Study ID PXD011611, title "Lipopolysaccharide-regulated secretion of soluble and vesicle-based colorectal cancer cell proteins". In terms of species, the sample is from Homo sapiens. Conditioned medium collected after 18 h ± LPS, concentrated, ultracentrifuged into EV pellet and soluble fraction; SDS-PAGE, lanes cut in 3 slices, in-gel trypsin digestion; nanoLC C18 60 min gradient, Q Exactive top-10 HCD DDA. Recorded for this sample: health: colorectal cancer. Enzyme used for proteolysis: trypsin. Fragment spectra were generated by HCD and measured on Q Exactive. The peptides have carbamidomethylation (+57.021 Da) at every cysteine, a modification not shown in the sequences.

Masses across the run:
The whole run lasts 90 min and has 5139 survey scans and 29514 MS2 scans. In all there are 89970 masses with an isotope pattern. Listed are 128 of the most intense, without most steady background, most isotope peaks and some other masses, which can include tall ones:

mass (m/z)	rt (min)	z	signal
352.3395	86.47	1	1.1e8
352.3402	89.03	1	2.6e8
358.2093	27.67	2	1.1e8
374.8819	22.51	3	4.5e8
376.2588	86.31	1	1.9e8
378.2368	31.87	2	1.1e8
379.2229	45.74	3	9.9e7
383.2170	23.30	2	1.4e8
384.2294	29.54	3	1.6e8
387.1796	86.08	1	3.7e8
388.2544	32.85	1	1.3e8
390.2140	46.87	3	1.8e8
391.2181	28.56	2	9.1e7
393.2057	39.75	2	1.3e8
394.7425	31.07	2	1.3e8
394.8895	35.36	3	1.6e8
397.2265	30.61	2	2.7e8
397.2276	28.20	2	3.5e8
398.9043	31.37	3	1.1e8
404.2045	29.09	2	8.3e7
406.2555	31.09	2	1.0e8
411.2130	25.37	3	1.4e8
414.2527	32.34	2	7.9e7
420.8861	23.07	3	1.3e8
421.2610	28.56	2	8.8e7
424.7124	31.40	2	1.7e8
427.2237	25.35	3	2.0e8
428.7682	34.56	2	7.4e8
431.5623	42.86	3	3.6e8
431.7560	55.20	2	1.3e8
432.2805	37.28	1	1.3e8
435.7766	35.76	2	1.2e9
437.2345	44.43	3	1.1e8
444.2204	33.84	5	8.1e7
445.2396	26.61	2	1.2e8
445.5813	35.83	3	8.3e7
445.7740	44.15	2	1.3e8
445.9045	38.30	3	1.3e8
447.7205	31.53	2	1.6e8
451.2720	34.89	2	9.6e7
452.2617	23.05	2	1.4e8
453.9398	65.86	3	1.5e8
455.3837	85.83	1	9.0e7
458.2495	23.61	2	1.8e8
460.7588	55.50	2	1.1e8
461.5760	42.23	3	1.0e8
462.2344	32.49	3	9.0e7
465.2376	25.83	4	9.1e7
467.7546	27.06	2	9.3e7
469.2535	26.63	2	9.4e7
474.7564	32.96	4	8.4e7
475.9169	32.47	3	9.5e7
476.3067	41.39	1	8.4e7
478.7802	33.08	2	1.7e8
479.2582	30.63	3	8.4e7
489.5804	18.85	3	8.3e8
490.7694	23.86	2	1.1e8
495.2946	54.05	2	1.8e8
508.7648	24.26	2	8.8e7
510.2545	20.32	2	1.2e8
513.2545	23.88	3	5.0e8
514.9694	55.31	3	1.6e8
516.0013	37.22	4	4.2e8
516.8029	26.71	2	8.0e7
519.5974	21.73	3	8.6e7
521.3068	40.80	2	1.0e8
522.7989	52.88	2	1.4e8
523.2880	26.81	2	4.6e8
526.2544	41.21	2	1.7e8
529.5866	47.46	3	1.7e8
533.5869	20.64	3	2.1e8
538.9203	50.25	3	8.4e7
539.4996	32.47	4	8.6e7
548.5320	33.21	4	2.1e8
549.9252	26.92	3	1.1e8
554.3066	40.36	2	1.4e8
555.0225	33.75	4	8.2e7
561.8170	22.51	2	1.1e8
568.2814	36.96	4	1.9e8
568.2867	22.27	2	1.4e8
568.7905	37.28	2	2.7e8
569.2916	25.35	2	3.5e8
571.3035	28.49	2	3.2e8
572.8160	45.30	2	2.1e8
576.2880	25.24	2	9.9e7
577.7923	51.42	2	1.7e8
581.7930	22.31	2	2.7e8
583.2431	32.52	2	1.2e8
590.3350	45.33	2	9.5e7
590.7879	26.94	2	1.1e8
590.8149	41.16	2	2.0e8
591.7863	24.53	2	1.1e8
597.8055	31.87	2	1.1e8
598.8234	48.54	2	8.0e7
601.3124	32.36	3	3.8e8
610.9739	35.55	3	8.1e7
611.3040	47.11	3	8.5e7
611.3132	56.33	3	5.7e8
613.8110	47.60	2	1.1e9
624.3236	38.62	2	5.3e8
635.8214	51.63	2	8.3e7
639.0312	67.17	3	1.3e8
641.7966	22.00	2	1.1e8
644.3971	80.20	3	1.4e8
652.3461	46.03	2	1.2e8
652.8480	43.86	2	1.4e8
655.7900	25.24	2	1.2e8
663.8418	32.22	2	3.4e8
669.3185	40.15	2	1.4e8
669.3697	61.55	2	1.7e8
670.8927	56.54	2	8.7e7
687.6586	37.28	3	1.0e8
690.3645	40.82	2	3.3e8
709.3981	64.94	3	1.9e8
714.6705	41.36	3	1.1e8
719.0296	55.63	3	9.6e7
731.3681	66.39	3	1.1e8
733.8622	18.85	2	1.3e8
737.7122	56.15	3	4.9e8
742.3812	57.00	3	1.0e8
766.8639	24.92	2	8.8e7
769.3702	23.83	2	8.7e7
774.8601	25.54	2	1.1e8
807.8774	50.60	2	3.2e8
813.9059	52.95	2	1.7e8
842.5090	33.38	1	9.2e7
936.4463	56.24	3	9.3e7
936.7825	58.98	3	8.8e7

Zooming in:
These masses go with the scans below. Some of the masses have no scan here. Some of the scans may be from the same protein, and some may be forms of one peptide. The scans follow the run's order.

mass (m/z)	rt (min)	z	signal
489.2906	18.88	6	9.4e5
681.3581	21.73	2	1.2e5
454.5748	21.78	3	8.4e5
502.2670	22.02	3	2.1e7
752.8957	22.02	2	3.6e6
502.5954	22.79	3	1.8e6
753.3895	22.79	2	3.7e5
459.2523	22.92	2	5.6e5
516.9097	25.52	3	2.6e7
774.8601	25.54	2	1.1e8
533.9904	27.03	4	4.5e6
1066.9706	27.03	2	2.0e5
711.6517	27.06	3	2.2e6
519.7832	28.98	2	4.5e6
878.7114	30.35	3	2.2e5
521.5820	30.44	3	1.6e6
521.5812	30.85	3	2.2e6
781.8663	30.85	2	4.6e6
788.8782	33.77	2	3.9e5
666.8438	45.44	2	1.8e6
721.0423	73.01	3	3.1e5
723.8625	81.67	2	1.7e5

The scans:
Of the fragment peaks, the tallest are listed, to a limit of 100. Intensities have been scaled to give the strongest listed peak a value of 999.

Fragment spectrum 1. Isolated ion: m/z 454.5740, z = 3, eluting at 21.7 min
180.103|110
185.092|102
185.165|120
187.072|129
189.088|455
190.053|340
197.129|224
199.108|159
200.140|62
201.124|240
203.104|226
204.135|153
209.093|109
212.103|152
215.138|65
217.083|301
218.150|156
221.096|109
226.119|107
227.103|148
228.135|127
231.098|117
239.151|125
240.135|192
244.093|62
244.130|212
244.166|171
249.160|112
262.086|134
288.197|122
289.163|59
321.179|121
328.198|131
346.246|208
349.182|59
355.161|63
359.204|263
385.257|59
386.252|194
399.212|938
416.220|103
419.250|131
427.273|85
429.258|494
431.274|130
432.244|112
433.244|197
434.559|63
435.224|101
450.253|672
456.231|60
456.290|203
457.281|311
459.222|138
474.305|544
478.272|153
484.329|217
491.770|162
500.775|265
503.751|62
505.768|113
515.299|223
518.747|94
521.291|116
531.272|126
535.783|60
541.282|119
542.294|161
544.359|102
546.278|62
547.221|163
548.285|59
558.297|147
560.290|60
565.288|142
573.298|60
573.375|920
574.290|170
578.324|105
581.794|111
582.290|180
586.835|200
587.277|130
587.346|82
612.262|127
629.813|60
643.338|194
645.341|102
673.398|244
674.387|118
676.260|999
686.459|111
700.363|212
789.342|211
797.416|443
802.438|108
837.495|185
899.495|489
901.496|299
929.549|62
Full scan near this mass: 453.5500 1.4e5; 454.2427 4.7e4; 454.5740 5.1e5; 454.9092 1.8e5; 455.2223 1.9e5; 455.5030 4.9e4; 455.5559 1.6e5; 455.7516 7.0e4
Ion assignments: 190.053 (b1), 200.140 (y2-H2O), 201.124 (y2-NH3), 218.150 (y2), 328.198 (int QKA), 346.246 (y3), 433.244 (precursor-CH4SO+++), 457.281 (y4-NH3), 474.305 (y4), 547.221 (b4), 573.375 (y5), 578.324 (y10-NH3++), 586.835 (y10++), 612.262 (b5-CH4SO), 676.260 (b5), 686.459 (y6), 789.342 (b6), 929.549 (y8)
Peptide: [+42.0106]-M[+15.9949]DKNELVQKAK 99%
Probably mixed in: SEM[+15.9949]TPEELQKR (3+, m/z 455.22): 217.083 (b2), 431.274 (y3), 544.359 (y4), 673.398 (y5), 899.495 (y7)

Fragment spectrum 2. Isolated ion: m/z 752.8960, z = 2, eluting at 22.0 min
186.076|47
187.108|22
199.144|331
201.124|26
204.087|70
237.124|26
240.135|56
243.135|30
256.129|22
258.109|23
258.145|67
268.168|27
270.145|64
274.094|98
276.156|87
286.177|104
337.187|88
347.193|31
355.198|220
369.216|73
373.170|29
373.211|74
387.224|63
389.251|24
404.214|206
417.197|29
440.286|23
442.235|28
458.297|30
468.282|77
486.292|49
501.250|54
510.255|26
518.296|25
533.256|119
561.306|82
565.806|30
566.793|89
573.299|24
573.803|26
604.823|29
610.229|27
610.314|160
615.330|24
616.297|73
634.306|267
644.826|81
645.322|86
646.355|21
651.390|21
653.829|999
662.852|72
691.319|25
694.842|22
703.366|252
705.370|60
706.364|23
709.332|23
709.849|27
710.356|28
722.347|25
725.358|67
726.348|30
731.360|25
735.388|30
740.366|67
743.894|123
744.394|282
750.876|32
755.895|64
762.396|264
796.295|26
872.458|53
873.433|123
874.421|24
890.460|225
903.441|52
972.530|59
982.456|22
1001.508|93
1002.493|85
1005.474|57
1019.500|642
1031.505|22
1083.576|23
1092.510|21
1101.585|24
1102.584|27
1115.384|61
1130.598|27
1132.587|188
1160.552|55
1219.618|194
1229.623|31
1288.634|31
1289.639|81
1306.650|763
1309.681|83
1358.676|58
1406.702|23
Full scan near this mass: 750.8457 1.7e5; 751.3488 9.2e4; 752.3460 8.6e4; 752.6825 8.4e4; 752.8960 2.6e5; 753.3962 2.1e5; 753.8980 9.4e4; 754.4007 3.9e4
Ion assignments: 187.108 (int VS), 199.144 (b2), 201.124 (int SI), 243.135 (int IE), 258.109 (int EQ), 258.145 (y2-H2O), 268.168 (b3-H2O), 276.156 (y2), 286.177 (b3), 347.193 (y3), 355.198 (b4-H2O), 373.211 (b4), 387.224 (int VSSI), 404.214 (y4), 417.197 (int SSIE), 458.297 (a5), 468.282 (b5-H2O), 486.292 (b5), 501.250 (y9-H2O++), 510.255 (y9++), 533.256 (y5), 566.793 (y10++), 610.314 (y11++), 615.330 (b6), 616.297 (y6-H2O), 634.306 (y6), 644.826 (y12-H2O++), 645.322 (y12-NH3++), 653.829 (y12++), 694.842 (y13-NH3++), 703.366 (y13++), 743.894 (precursor-H2O++), 762.396 (y7), 872.458 (y8-H2O), 873.433 (y8-NH3), 890.460 (y8), 972.530 (b9), 1019.500 (y9), 1083.576 (b10-H2O), 1101.585 (b10), 1102.584 (b10 M+1), 1132.587 (y10), 1219.618 (y11), 1288.634 (y12-H2O), 1306.650 (y12), 1358.676 (b13)
Peptide: VVSSIEQKTEGAEK 99%

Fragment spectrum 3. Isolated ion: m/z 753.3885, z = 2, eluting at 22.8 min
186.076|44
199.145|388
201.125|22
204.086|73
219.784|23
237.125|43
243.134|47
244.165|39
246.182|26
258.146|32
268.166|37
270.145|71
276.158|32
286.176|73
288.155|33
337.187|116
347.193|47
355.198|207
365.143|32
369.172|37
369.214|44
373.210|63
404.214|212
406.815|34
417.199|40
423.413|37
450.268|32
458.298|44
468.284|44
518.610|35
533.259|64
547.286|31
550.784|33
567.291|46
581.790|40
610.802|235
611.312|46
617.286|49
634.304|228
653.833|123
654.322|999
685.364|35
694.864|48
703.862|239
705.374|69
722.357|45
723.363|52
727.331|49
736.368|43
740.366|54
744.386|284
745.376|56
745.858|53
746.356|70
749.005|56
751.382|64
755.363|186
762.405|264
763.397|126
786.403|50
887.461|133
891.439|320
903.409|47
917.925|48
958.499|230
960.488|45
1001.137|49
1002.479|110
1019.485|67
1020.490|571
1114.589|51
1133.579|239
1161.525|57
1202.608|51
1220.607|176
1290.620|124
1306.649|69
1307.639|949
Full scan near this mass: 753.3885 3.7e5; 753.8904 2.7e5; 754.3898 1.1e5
Against scan 2, the neutral mass is about 0.99 Da heavier. The peaks in common include scan 2's b3, b4, y2, y3, y4, y5, y6 and y7. Shifted by that mass, divided by the ion's charge: that scan's y8 to 891.439, y9 to 1020.490, y10 to 1133.579, y10++ to 567.291, y11 to 1220.607.
Ion assignments: 199.145 (b2), 201.125 (int SI), 243.134 (int IE), 258.146 (y2-H2O), 268.166 (b3-H2O), 270.145 (int SSI-H2O), 276.158 (y2), 286.176 (b3), 288.155 (int SSI), 347.193 (y3), 355.198 (b4-H2O), 373.210 (b4), 404.214 (y4), 417.199 (int SSIE), 468.284 (b5-H2O), 533.259 (y5), 567.291 (y10++), 610.802 (y11++), 617.286 (y6-NH3), 634.304 (y6), 654.322 (y12++), 703.862 (y13++), 744.386 (b7), 745.376 (y7-NH3), 762.405 (y7), 891.439 (y8), 1002.479 (y9-H2O), 1020.490 (y9), 1133.579 (y10), 1202.608 (y11-H2O), 1220.607 (y11), 1290.620 (y12-NH3), 1307.639 (y12)
Peptide: VVSSIEQ[+0.9840]KTEGAEK 99%

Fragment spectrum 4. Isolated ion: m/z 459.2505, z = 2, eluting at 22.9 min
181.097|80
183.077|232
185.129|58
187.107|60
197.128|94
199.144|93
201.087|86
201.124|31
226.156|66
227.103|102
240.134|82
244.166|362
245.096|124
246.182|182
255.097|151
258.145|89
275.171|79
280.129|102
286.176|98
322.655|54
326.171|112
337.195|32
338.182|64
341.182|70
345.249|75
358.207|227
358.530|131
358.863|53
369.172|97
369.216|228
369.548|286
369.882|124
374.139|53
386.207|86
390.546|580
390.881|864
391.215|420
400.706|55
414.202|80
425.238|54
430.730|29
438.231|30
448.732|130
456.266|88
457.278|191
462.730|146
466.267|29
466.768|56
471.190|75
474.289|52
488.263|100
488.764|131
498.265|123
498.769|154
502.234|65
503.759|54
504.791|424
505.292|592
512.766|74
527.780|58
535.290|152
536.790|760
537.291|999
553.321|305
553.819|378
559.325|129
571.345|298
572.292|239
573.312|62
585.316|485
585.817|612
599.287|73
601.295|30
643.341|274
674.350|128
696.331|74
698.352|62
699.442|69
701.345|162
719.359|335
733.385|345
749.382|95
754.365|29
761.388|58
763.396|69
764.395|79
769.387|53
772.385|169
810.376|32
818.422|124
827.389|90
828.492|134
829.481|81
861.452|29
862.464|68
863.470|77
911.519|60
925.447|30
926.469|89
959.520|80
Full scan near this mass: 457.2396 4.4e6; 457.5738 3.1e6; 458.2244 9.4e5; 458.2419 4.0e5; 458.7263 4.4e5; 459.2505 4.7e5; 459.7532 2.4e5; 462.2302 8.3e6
Ion assignments: 199.144 (b2), 258.145 (y2-NH3), 275.171 (y2), 286.176 (b3), 386.207 (y3-H2O), 400.706 (y7-H2O++), 701.345 (y6-H2O), 719.359 (y6), 754.365 (b7-NH3), 818.422 (y7)
Peptide: VVSS[+27.9949]IEQK 30%; alternatively VVS[+27.9949]SIEQK 5%

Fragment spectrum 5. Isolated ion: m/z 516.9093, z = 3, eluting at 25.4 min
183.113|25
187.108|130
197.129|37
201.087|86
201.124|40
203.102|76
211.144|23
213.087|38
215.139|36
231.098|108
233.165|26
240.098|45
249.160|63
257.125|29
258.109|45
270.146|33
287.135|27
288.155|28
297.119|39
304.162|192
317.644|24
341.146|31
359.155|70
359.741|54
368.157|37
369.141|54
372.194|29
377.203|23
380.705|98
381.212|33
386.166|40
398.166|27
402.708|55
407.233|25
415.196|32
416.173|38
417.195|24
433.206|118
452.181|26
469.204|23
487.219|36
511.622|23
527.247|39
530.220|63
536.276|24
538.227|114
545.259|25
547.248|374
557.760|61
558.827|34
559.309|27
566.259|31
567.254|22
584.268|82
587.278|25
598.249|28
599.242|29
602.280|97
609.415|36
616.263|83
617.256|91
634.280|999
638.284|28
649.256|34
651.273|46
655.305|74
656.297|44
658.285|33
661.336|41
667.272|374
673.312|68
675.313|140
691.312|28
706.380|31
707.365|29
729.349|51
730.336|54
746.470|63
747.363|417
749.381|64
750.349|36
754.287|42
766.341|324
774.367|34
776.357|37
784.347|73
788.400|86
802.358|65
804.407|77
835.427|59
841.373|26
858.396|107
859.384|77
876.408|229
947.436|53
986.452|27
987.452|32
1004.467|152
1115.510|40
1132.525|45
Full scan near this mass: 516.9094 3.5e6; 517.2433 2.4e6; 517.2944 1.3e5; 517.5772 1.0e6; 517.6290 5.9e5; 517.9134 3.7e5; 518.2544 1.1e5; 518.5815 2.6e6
Ion assignments: 183.113 (int VT-H2O), 187.108 (b2), 201.087 (int AE), 201.124 (int VT), 203.102 (int TE-CO), 213.087 (int TE-H2O), 231.098 (int TE), 240.098 (int EQ-H2O), 257.125 (int QGA), 258.109 (int EQ), 270.146 (b3-H2O), 287.135 (y2-NH3), 288.155 (b3), 304.162 (y2), 317.644 (y5++), 341.146 (int TEQ-H2O), 359.155 (int TEQ), 386.166 (int EQGA), 415.196 (y3-H2O), 416.173 (y3-NH3), 417.195 (b4), 433.206 (y3), 527.247 (b5-H2O), 530.220 (y4-NH3), 545.259 (b5), 547.248 (y4), 557.760 (y10-H2O++), 584.268 (b6-H2O), 602.280 (b6), 616.263 (y5-H2O), 617.256 (y5-NH3), 634.280 (y5), 655.305 (b7-H2O), 673.312 (b7), 729.349 (y6-H2O), 730.336 (y6-NH3), 747.363 (y6), 774.367 (a8), 784.347 (b8-H2O), 802.358 (b8), 858.396 (y7-H2O), 859.384 (y7-NH3), 876.408 (y7), 947.436 (y8), 986.452 (y9-H2O), 987.452 (y9-H2O M+1), 1004.467 (y9), 1115.510 (y10-NH3), 1132.525 (y10)
Peptide: SVTEQGAELSNEER 99%

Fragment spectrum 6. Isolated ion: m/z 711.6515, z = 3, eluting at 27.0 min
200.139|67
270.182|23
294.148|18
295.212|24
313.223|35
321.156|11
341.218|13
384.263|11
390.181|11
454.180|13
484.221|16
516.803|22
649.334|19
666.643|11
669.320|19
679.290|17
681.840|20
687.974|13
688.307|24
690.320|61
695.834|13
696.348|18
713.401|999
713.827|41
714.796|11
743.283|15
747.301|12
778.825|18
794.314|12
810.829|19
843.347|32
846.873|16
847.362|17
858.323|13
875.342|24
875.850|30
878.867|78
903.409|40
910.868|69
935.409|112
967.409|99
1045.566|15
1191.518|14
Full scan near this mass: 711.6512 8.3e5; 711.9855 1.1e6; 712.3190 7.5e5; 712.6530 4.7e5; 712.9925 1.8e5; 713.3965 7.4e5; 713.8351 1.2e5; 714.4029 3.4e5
Ion assignments: 200.139 (b2), 294.148 (y2), 295.212 (b3-H2O), 313.223 (b3), 384.263 (b4), 390.181 (y3-CH4SO), 454.180 (y3), 679.290 (y6-CH4SO), 687.974 (y17+++), 688.307 (y17+++ M+1), 690.320 (precursor-CH4SO+++), 695.834 (b12++), 743.283 (y6), 778.825 (y13-CH4SO++), 794.314 (y7-CH4SO), 810.829 (y13++), 843.347 (y14-CH4SO++), 858.323 (y7), 875.342 (y14++), 875.850 (y14++ M+1), 878.867 (y15-CH4SO++), 910.868 (y15++), 935.409 (y16-CH4SO++), 967.409 (y16++)
Peptide: AKLAEQAERYDDM[+15.9949]AACM[+15.9949]K 90%

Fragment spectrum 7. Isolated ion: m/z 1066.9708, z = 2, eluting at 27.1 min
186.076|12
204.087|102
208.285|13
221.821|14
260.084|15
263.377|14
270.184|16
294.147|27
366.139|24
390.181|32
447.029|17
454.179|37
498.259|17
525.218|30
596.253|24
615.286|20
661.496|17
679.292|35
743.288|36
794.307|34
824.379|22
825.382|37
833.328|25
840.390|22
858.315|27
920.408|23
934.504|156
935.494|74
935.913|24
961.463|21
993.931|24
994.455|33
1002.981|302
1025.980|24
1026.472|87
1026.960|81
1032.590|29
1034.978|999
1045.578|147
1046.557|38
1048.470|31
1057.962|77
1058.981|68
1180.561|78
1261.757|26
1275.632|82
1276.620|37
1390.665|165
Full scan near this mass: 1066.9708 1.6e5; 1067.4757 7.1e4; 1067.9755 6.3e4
The same neutral mass as scan 6, in a different charge state and at about the same time. Shared peaks include scan 6's y2, y3, y6 and y7.
Ion assignments: 294.147 (y2), 390.181 (y3-CH4SO), 454.179 (y3), 525.218 (y4), 596.253 (y5), 679.292 (y6-CH4SO), 743.288 (y6), 840.390 (b15++), 858.315 (y7), 920.408 (b16++), 993.931 (b17++), 1034.978 (precursor-CH4SO++), 1057.962 (precursor-H2O++), 1275.632 (b11), 1390.665 (b12)
Peptide: AKLAEQAERYDDM[+15.9949]AACM[+15.9949]K 90%

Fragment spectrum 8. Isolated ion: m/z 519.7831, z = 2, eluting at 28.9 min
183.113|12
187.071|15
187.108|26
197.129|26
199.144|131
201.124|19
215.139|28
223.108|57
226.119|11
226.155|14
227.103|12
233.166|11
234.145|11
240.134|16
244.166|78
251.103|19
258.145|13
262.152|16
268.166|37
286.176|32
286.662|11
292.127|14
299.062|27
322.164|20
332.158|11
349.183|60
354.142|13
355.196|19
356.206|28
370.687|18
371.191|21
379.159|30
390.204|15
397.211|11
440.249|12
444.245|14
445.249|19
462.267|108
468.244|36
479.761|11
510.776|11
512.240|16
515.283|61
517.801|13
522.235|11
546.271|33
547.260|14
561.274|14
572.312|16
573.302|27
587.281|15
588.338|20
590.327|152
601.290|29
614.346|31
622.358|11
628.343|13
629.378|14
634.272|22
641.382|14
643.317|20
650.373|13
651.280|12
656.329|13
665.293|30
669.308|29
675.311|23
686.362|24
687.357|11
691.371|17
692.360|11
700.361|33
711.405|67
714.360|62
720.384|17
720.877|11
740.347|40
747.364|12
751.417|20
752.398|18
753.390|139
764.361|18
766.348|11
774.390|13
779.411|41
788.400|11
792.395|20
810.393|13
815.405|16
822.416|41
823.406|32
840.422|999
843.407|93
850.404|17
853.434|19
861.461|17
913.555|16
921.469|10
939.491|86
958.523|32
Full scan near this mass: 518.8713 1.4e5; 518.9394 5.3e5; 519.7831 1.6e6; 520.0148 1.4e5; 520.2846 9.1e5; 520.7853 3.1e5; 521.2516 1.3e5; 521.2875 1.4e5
Ion assignments: 183.113 (int LS-H2O), 187.108 (int VS), 199.144 (b2), 201.124 (int LS), 223.108 (int SY-CO), 251.103 (int SY), 262.152 (y2), 268.166 (b3-H2O), 286.176 (b3), 286.662 (y5-H2O++), 292.127 (int YQ), 332.158 (y3-NH3), 349.183 (y3), 379.159 (int SYQ), 462.267 (y4), 510.776 (precursor-H2O++), 572.312 (y5-H2O), 573.302 (y5-NH3), 590.327 (y5), 753.390 (y6), 822.416 (y7-H2O), 840.422 (y7), 939.491 (y8)
Peptide: VVSYQLSSR 99%
Probably mixed in: M[+15.9949]LREPAEPVAAEPK (3+, m/z 518.60): 244.166 (y2), 444.245 (y4), 515.283 (y5), 546.271 (b4), 711.405 (y7), 714.360 (b6), 843.407 (b7)

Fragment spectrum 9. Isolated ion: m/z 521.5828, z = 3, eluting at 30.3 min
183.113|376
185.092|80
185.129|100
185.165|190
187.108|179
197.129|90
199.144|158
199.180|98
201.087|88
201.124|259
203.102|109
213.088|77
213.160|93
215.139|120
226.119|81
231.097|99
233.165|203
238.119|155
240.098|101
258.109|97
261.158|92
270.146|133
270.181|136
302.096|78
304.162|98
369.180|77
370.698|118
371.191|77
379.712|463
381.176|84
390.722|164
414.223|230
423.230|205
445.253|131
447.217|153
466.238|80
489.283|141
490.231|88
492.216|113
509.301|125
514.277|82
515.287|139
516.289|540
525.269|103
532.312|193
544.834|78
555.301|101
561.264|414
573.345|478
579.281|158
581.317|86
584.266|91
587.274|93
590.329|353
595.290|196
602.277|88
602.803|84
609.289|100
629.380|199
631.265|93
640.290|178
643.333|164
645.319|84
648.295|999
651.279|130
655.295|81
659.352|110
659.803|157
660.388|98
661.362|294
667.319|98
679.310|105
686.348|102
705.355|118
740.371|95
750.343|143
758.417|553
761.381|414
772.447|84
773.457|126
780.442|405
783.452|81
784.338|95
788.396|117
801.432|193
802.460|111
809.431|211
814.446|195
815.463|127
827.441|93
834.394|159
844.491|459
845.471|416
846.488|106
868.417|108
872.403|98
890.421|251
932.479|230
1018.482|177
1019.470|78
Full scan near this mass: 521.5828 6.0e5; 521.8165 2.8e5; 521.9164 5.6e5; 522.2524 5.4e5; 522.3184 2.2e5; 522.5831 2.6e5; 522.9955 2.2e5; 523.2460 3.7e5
Compared with scan 5, the neutral mass is about 14.02 Da heavier. Recurring here: that scan's b2, b6 and y2. Shifted by that mass: scan 5's y3 to 447.217, y4 to 561.264, y5 to 648.295, y6 to 761.381, y7 to 890.421.
Ion assignments: 187.108 (b2), 270.146 (b3-H2O), 304.162 (y2), 447.217 (y3), 561.264 (y4), 584.266 (b6-H2O), 602.277 (b6), 631.265 (y5-NH3), 648.295 (y5), 761.381 (y6), 872.403 (y7-H2O), 890.421 (y7), 1018.482 (y9)
Peptide: SVTEQGAELSNE[+14.0157]ER 80%; alternatively SVTEQGAELSNEE[+14.0157]R 10%

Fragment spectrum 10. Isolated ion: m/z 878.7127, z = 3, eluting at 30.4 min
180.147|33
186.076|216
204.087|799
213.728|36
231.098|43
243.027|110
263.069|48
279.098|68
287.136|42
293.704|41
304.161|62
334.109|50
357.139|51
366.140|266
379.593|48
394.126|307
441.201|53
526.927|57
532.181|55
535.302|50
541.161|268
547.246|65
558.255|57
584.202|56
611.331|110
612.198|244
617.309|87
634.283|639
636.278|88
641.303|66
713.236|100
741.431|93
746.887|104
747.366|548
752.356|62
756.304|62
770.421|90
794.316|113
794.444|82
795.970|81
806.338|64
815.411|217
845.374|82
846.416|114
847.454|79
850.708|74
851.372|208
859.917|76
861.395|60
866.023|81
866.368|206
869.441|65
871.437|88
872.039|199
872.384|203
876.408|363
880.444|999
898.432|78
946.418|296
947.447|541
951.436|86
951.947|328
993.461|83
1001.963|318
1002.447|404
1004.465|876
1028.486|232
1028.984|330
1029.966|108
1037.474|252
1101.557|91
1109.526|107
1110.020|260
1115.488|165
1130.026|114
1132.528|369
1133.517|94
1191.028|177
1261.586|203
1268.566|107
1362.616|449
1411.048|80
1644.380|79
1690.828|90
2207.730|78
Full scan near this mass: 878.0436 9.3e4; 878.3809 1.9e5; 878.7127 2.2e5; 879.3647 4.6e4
Compared with scan 5, this peptide measures about 1085.41 Da heavier. The peaks in common include that scan's y2, y4, y5, y6, y7, y8, y9 and y10.
Ion assignments: 279.098 (b2), 287.136 (y2-NH3), 304.161 (y2), 394.126 (b3), 547.246 (y4), 558.255 (y10-NH3++), 634.283 (y5), 747.366 (y6), 876.408 (y7), 947.447 (y8), 1004.465 (y9), 1132.528 (y10), 1362.616 (y12)
Peptide: YDDMAACMKSVTEQGAELSNEER 99%

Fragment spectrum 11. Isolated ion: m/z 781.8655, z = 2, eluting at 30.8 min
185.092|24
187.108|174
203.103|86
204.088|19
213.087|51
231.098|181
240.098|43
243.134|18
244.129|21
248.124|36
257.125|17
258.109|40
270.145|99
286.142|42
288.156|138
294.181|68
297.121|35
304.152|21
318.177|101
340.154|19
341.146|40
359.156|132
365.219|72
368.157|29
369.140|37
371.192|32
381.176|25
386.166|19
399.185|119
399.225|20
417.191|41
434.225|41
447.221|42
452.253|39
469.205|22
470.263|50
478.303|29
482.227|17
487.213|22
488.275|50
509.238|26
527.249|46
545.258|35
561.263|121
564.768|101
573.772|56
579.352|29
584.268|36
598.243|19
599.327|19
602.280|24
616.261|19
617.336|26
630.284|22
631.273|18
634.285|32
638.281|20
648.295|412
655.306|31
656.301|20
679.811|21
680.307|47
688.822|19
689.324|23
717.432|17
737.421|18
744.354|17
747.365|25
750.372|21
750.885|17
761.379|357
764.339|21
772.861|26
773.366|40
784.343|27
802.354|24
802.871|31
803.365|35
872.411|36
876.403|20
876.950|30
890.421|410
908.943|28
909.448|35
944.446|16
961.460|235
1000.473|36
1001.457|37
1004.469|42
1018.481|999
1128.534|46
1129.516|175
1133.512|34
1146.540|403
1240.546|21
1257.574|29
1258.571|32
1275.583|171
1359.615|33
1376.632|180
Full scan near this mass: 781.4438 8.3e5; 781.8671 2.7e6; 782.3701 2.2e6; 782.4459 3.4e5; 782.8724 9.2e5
Relative to scan 5, the neutral mass is about 14.01 Da heavier. The peaks in common include scan 5's b2, b3, b5, b6 and b8. Moved by the same mass: scan 5's y2 to 318.177, y3 to 447.221, y4 to 561.263, y5 to 648.295, y6 to 761.379.
Ion assignments: 187.108 (b2), 203.103 (int TE-CO), 213.087 (int TE-H2O), 231.098 (int TE), 240.098 (int EQ-H2O), 243.134 (int EL), 257.125 (int QGA), 258.109 (int EQ), 270.145 (b3-H2O), 288.156 (b3), 318.177 (y2), 341.146 (int TEQ-H2O), 359.156 (int TEQ), 371.192 (int GAEL), 386.166 (int EQGA), 399.185 (b4-H2O), 447.221 (y3), 527.249 (b5-H2O), 545.258 (b5), 561.263 (y4), 564.768 (y10-H2O++), 573.772 (y10++), 584.268 (b6-H2O), 602.280 (b6), 630.284 (y5-H2O), 631.273 (y5-NH3), 648.295 (y5), 655.306 (b7-H2O), 679.811 (y12-H2O++), 680.307 (y12-NH3++), 688.822 (y12++), 689.324 (y12++ M+1), 744.354 (y6-NH3), 761.379 (y6), 772.861 (precursor-H2O++), 773.366 (precursor-H2O++ M+1), 784.343 (b8-H2O), 802.354 (b8), 872.411 (y7-H2O), 890.421 (y7), 961.460 (y8), 1000.473 (y9-H2O), 1001.457 (y9-NH3), 1018.481 (y9), 1128.534 (y10-H2O), 1129.516 (y10-NH3), 1146.540 (y10), 1257.574 (y11-H2O), 1258.571 (y11-H2O M+1), 1275.583 (y11), 1359.615 (y12-NH3), 1376.632 (y12)
Peptide: SVTEQGAELSNEE[+14.0157]R 85%

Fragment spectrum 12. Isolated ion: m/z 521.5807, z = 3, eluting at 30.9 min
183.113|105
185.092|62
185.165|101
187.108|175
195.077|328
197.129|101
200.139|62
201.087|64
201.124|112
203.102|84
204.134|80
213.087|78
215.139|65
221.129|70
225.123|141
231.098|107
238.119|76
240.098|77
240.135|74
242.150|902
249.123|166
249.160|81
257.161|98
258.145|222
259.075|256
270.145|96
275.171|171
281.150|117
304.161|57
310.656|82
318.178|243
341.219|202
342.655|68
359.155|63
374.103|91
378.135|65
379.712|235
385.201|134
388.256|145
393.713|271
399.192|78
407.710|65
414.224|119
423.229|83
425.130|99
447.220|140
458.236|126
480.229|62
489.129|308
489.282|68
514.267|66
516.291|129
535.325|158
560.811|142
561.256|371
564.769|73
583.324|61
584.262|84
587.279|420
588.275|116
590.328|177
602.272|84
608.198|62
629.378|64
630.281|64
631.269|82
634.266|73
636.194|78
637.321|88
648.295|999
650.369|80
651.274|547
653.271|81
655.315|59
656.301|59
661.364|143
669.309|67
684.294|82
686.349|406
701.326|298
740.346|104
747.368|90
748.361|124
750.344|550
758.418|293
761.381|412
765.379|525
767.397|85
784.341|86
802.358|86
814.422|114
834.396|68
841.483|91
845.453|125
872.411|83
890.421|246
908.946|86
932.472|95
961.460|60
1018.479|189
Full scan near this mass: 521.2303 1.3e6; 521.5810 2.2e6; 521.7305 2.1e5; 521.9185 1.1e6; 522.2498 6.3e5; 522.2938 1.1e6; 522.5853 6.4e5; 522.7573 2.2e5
Same neutral mass as scan 11, in a different charge state and at about the same time. Recurring here: that scan's b8, y2, y3, y5, y6, y7, y8 and y9.
Ion assignments: 187.108 (b2), 270.145 (b3-H2O), 318.178 (y2), 359.155 (int TEQ), 399.192 (b4-H2O), 447.220 (y3), 564.769 (y10-H2O++), 584.262 (b6-H2O), 602.272 (b6), 630.281 (y5-H2O), 631.269 (y5-NH3), 648.295 (y5), 761.381 (y6), 784.341 (b8-H2O), 802.358 (b8), 872.411 (y7-H2O), 890.421 (y7), 961.460 (y8), 1018.479 (y9)
Peptide: SVTEQGAELSNEE[+14.0157]R 80%; alternatively SVTEQGAELSNE[+14.0157]ER 10%

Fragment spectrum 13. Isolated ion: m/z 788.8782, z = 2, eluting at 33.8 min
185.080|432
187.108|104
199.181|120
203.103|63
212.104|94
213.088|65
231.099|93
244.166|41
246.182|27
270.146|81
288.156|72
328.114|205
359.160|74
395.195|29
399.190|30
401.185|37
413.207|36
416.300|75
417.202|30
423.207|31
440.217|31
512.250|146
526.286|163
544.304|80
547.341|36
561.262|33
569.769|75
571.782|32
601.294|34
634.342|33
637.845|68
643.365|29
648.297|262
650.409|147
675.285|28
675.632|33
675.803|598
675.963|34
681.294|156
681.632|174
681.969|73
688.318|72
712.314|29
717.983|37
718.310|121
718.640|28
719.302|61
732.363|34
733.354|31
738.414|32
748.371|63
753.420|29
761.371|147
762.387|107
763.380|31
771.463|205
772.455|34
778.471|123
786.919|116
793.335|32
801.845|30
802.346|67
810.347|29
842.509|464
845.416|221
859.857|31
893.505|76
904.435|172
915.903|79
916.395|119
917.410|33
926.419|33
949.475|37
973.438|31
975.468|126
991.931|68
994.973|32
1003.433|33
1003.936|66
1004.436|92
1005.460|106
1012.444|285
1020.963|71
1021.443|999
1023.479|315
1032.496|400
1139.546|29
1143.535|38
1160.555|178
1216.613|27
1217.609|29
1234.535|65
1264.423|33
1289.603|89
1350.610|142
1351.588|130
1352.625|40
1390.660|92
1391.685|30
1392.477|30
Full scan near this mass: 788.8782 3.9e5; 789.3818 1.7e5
Ion assignments: 187.108 (b2), 270.146 (b3-H2O), 288.156 (b3), 399.190 (b4-H2O), 417.202 (b4), 561.262 (y4), 571.782 (y10-H2O++), 648.297 (y5), 761.371 (y6), 904.435 (y7), 975.468 (y8), 1032.496 (y9), 1143.535 (y10-NH3), 1160.555 (y10), 1289.603 (y11), 1390.660 (y12)
Peptide: SVTEQGAE[+14.0157]LSNE[+14.0157]ER 45%; alternatively SVTEQGAE[+14.0157]LSNEE[+14.0157]R 45%

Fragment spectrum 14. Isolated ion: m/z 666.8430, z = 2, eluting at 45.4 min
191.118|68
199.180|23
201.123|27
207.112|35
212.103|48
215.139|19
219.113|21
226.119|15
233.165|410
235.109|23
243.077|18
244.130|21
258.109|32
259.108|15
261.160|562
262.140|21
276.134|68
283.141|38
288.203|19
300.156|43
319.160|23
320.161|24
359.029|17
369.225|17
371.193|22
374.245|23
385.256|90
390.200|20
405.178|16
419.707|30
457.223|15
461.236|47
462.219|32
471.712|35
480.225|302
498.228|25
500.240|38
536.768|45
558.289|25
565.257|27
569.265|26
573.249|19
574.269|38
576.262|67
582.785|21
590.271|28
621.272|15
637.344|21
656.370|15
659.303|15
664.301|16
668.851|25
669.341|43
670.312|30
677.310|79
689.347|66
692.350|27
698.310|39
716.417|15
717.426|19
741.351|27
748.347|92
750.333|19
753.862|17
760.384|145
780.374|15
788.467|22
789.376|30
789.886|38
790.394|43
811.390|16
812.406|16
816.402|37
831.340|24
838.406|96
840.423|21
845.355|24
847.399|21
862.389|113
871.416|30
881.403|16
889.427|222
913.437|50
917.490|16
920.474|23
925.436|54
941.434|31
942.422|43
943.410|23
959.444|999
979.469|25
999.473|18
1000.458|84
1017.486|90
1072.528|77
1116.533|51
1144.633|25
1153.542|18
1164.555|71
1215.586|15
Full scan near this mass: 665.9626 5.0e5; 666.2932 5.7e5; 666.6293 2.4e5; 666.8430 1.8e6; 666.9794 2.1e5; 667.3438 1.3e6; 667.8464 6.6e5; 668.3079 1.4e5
Ion assignments: 212.103 (int PN), 233.165 (a2), 244.130 (y2-H2O), 261.160 (b2), 262.140 (y2), 283.141 (int PNA), 374.245 (b3), 462.219 (y4), 471.712 (y9-NH3++), 480.225 (y9++), 498.228 (int PNASQ), 536.768 (y10++), 569.265 (int PNASQA), 573.249 (y5-NH3), 656.370 (b6), 659.303 (y6-H2O), 677.310 (y6), 748.347 (y7), 862.389 (y8), 941.434 (y9-H2O), 942.422 (y9-NH3), 959.444 (y9), 1072.528 (y10)
Peptide: FLIPNASQAES[+27.9949]K 90%

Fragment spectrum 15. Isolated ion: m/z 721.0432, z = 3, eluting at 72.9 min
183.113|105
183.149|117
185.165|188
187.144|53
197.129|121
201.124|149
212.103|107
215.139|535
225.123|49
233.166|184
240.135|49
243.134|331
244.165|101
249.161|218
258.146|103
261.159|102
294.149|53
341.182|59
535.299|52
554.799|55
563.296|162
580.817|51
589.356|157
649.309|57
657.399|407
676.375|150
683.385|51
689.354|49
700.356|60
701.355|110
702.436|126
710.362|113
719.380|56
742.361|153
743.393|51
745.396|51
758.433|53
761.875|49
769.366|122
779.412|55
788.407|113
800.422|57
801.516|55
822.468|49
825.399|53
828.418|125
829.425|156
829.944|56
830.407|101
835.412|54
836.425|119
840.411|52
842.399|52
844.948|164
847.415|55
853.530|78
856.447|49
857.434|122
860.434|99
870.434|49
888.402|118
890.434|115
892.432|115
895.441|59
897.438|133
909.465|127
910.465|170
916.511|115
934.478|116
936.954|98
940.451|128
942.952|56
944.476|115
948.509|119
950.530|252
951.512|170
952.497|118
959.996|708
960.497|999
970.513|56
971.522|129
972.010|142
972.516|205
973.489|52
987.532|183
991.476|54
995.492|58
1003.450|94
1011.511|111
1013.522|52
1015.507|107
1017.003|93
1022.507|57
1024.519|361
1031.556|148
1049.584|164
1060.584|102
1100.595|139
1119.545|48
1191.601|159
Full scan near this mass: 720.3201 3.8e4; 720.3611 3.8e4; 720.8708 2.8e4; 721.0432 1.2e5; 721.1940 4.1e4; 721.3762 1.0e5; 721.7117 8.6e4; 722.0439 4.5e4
Ion assignments: 215.139 (a2), 225.123 (b2-H2O), 243.134 (b2), 258.146 (y2-H2O), 589.356 (y5), 701.355 (y12-H2O++), 702.436 (y6), 710.362 (y12++), 779.412 (y13-H2O++), 788.407 (y13++), 801.516 (y7), 830.407 (b14++), 836.425 (y14-NH3++), 840.411 (b7-NH3), 844.948 (y14++), 857.434 (b7), 909.465 (y15++), 934.478 (b16-H2O++), 952.497 (b8-H2O), 959.996 (y16++), 960.497 (y16++ M+1), 970.513 (b8), 1015.507 (y17-H2O++), 1024.519 (y17++), 1031.556 (y9), 1191.601 (y10)
Peptide: IETELRDICN[+0.9840]DVLSLLEK 98%

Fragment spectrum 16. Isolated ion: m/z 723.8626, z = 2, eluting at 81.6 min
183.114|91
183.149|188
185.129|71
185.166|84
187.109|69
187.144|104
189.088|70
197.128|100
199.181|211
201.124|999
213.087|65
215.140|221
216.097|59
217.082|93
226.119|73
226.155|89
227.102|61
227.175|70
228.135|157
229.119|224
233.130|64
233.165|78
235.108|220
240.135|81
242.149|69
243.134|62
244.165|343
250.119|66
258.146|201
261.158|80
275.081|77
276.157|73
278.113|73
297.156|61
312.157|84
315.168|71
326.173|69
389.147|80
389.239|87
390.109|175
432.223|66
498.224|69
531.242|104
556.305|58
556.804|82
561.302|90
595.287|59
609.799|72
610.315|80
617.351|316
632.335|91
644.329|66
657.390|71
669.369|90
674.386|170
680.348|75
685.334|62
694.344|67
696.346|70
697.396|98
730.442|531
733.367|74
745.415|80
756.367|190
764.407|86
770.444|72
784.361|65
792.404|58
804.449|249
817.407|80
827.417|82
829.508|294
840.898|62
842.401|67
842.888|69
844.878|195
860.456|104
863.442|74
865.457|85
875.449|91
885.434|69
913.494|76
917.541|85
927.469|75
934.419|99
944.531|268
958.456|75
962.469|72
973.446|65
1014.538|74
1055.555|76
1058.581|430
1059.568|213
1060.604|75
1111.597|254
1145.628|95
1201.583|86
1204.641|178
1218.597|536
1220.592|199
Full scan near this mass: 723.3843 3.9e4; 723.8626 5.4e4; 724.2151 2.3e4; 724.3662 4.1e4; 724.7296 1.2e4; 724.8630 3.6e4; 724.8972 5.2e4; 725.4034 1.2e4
Ion assignments: 201.124 (a2), 229.119 (b2), 258.146 (y2-H2O), 276.157 (y2), 389.147 (b3), 389.239 (y3), 390.109 (int CND), 609.799 (y10++), 617.351 (y5), 730.442 (y6), 829.508 (y7), 944.531 (y8), 1058.581 (y9), 1201.583 (y10-NH3), 1218.597 (y10)
Peptide: DICNDVLS[+27.9949]LLEK 90%

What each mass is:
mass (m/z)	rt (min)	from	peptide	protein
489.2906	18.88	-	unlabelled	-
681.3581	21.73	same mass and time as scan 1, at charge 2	[+42.0106]-M[+15.9949]DKNELVQKAK	YWHAZ
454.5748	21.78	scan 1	[+42.0106]-M[+15.9949]DKNELVQKAK	YWHAZ
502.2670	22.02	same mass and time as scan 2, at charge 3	VVSSIEQKTEGAEK	YWHAZ
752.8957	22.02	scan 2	VVSSIEQKTEGAEK	YWHAZ
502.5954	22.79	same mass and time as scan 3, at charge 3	VVSSIEQ[+0.9840]KTEGAEK	YWHAZ
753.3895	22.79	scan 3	VVSSIEQ[+0.9840]KTEGAEK	YWHAZ
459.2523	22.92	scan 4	VVSS[+27.9949]IEQK (only a guess)	YWHAZ, if the peptide is right
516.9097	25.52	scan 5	SVTEQGAELSNEER	YWHAZ
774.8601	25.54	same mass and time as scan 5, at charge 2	SVTEQGAELSNEER	YWHAZ
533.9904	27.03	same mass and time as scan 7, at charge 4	AKLAEQAERYDDM[+15.9949]AACM[+15.9949]K	YWHAZ
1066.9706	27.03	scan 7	AKLAEQAERYDDM[+15.9949]AACM[+15.9949]K	YWHAZ
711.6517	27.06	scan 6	AKLAEQAERYDDM[+15.9949]AACM[+15.9949]K	YWHAZ
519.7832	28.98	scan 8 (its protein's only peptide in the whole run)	VVSYQLSSR	CCL24 (rests on one peptide)
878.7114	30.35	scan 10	YDDMAACMKSVTEQGAELSNEER	YWHAZ
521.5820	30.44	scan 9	SVTEQGAELSNE[+14.0157]ER (site uncertain)	YWHAZ
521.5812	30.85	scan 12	SVTEQGAELSNEE[+14.0157]R (site uncertain)	YWHAZ
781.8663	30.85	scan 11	SVTEQGAELSNEE[+14.0157]R	YWHAZ
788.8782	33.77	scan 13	SVTEQGAE[+14.0157]LSNE[+14.0157]ER (site uncertain)	YWHAZ
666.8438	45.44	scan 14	FLIPNASQAES[+27.9949]K	YWHAZ
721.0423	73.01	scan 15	IETELRDICN[+0.9840]DVLSLLEK	YWHAZ
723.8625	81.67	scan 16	DICNDVLS[+27.9949]LLEK	YWHAZ

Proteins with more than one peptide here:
- Scans 1, 2, 3, 5, 6, 7, 9, 10, 11, 12, 13, 14, 15 and 16: 8 peptides of 14-3-3 protein zeta/delta (YWHAZ, P63104). These scans cover residues 1-41, 61-74 and 86-115 of its 245 residues. Scan 4 may belong here too.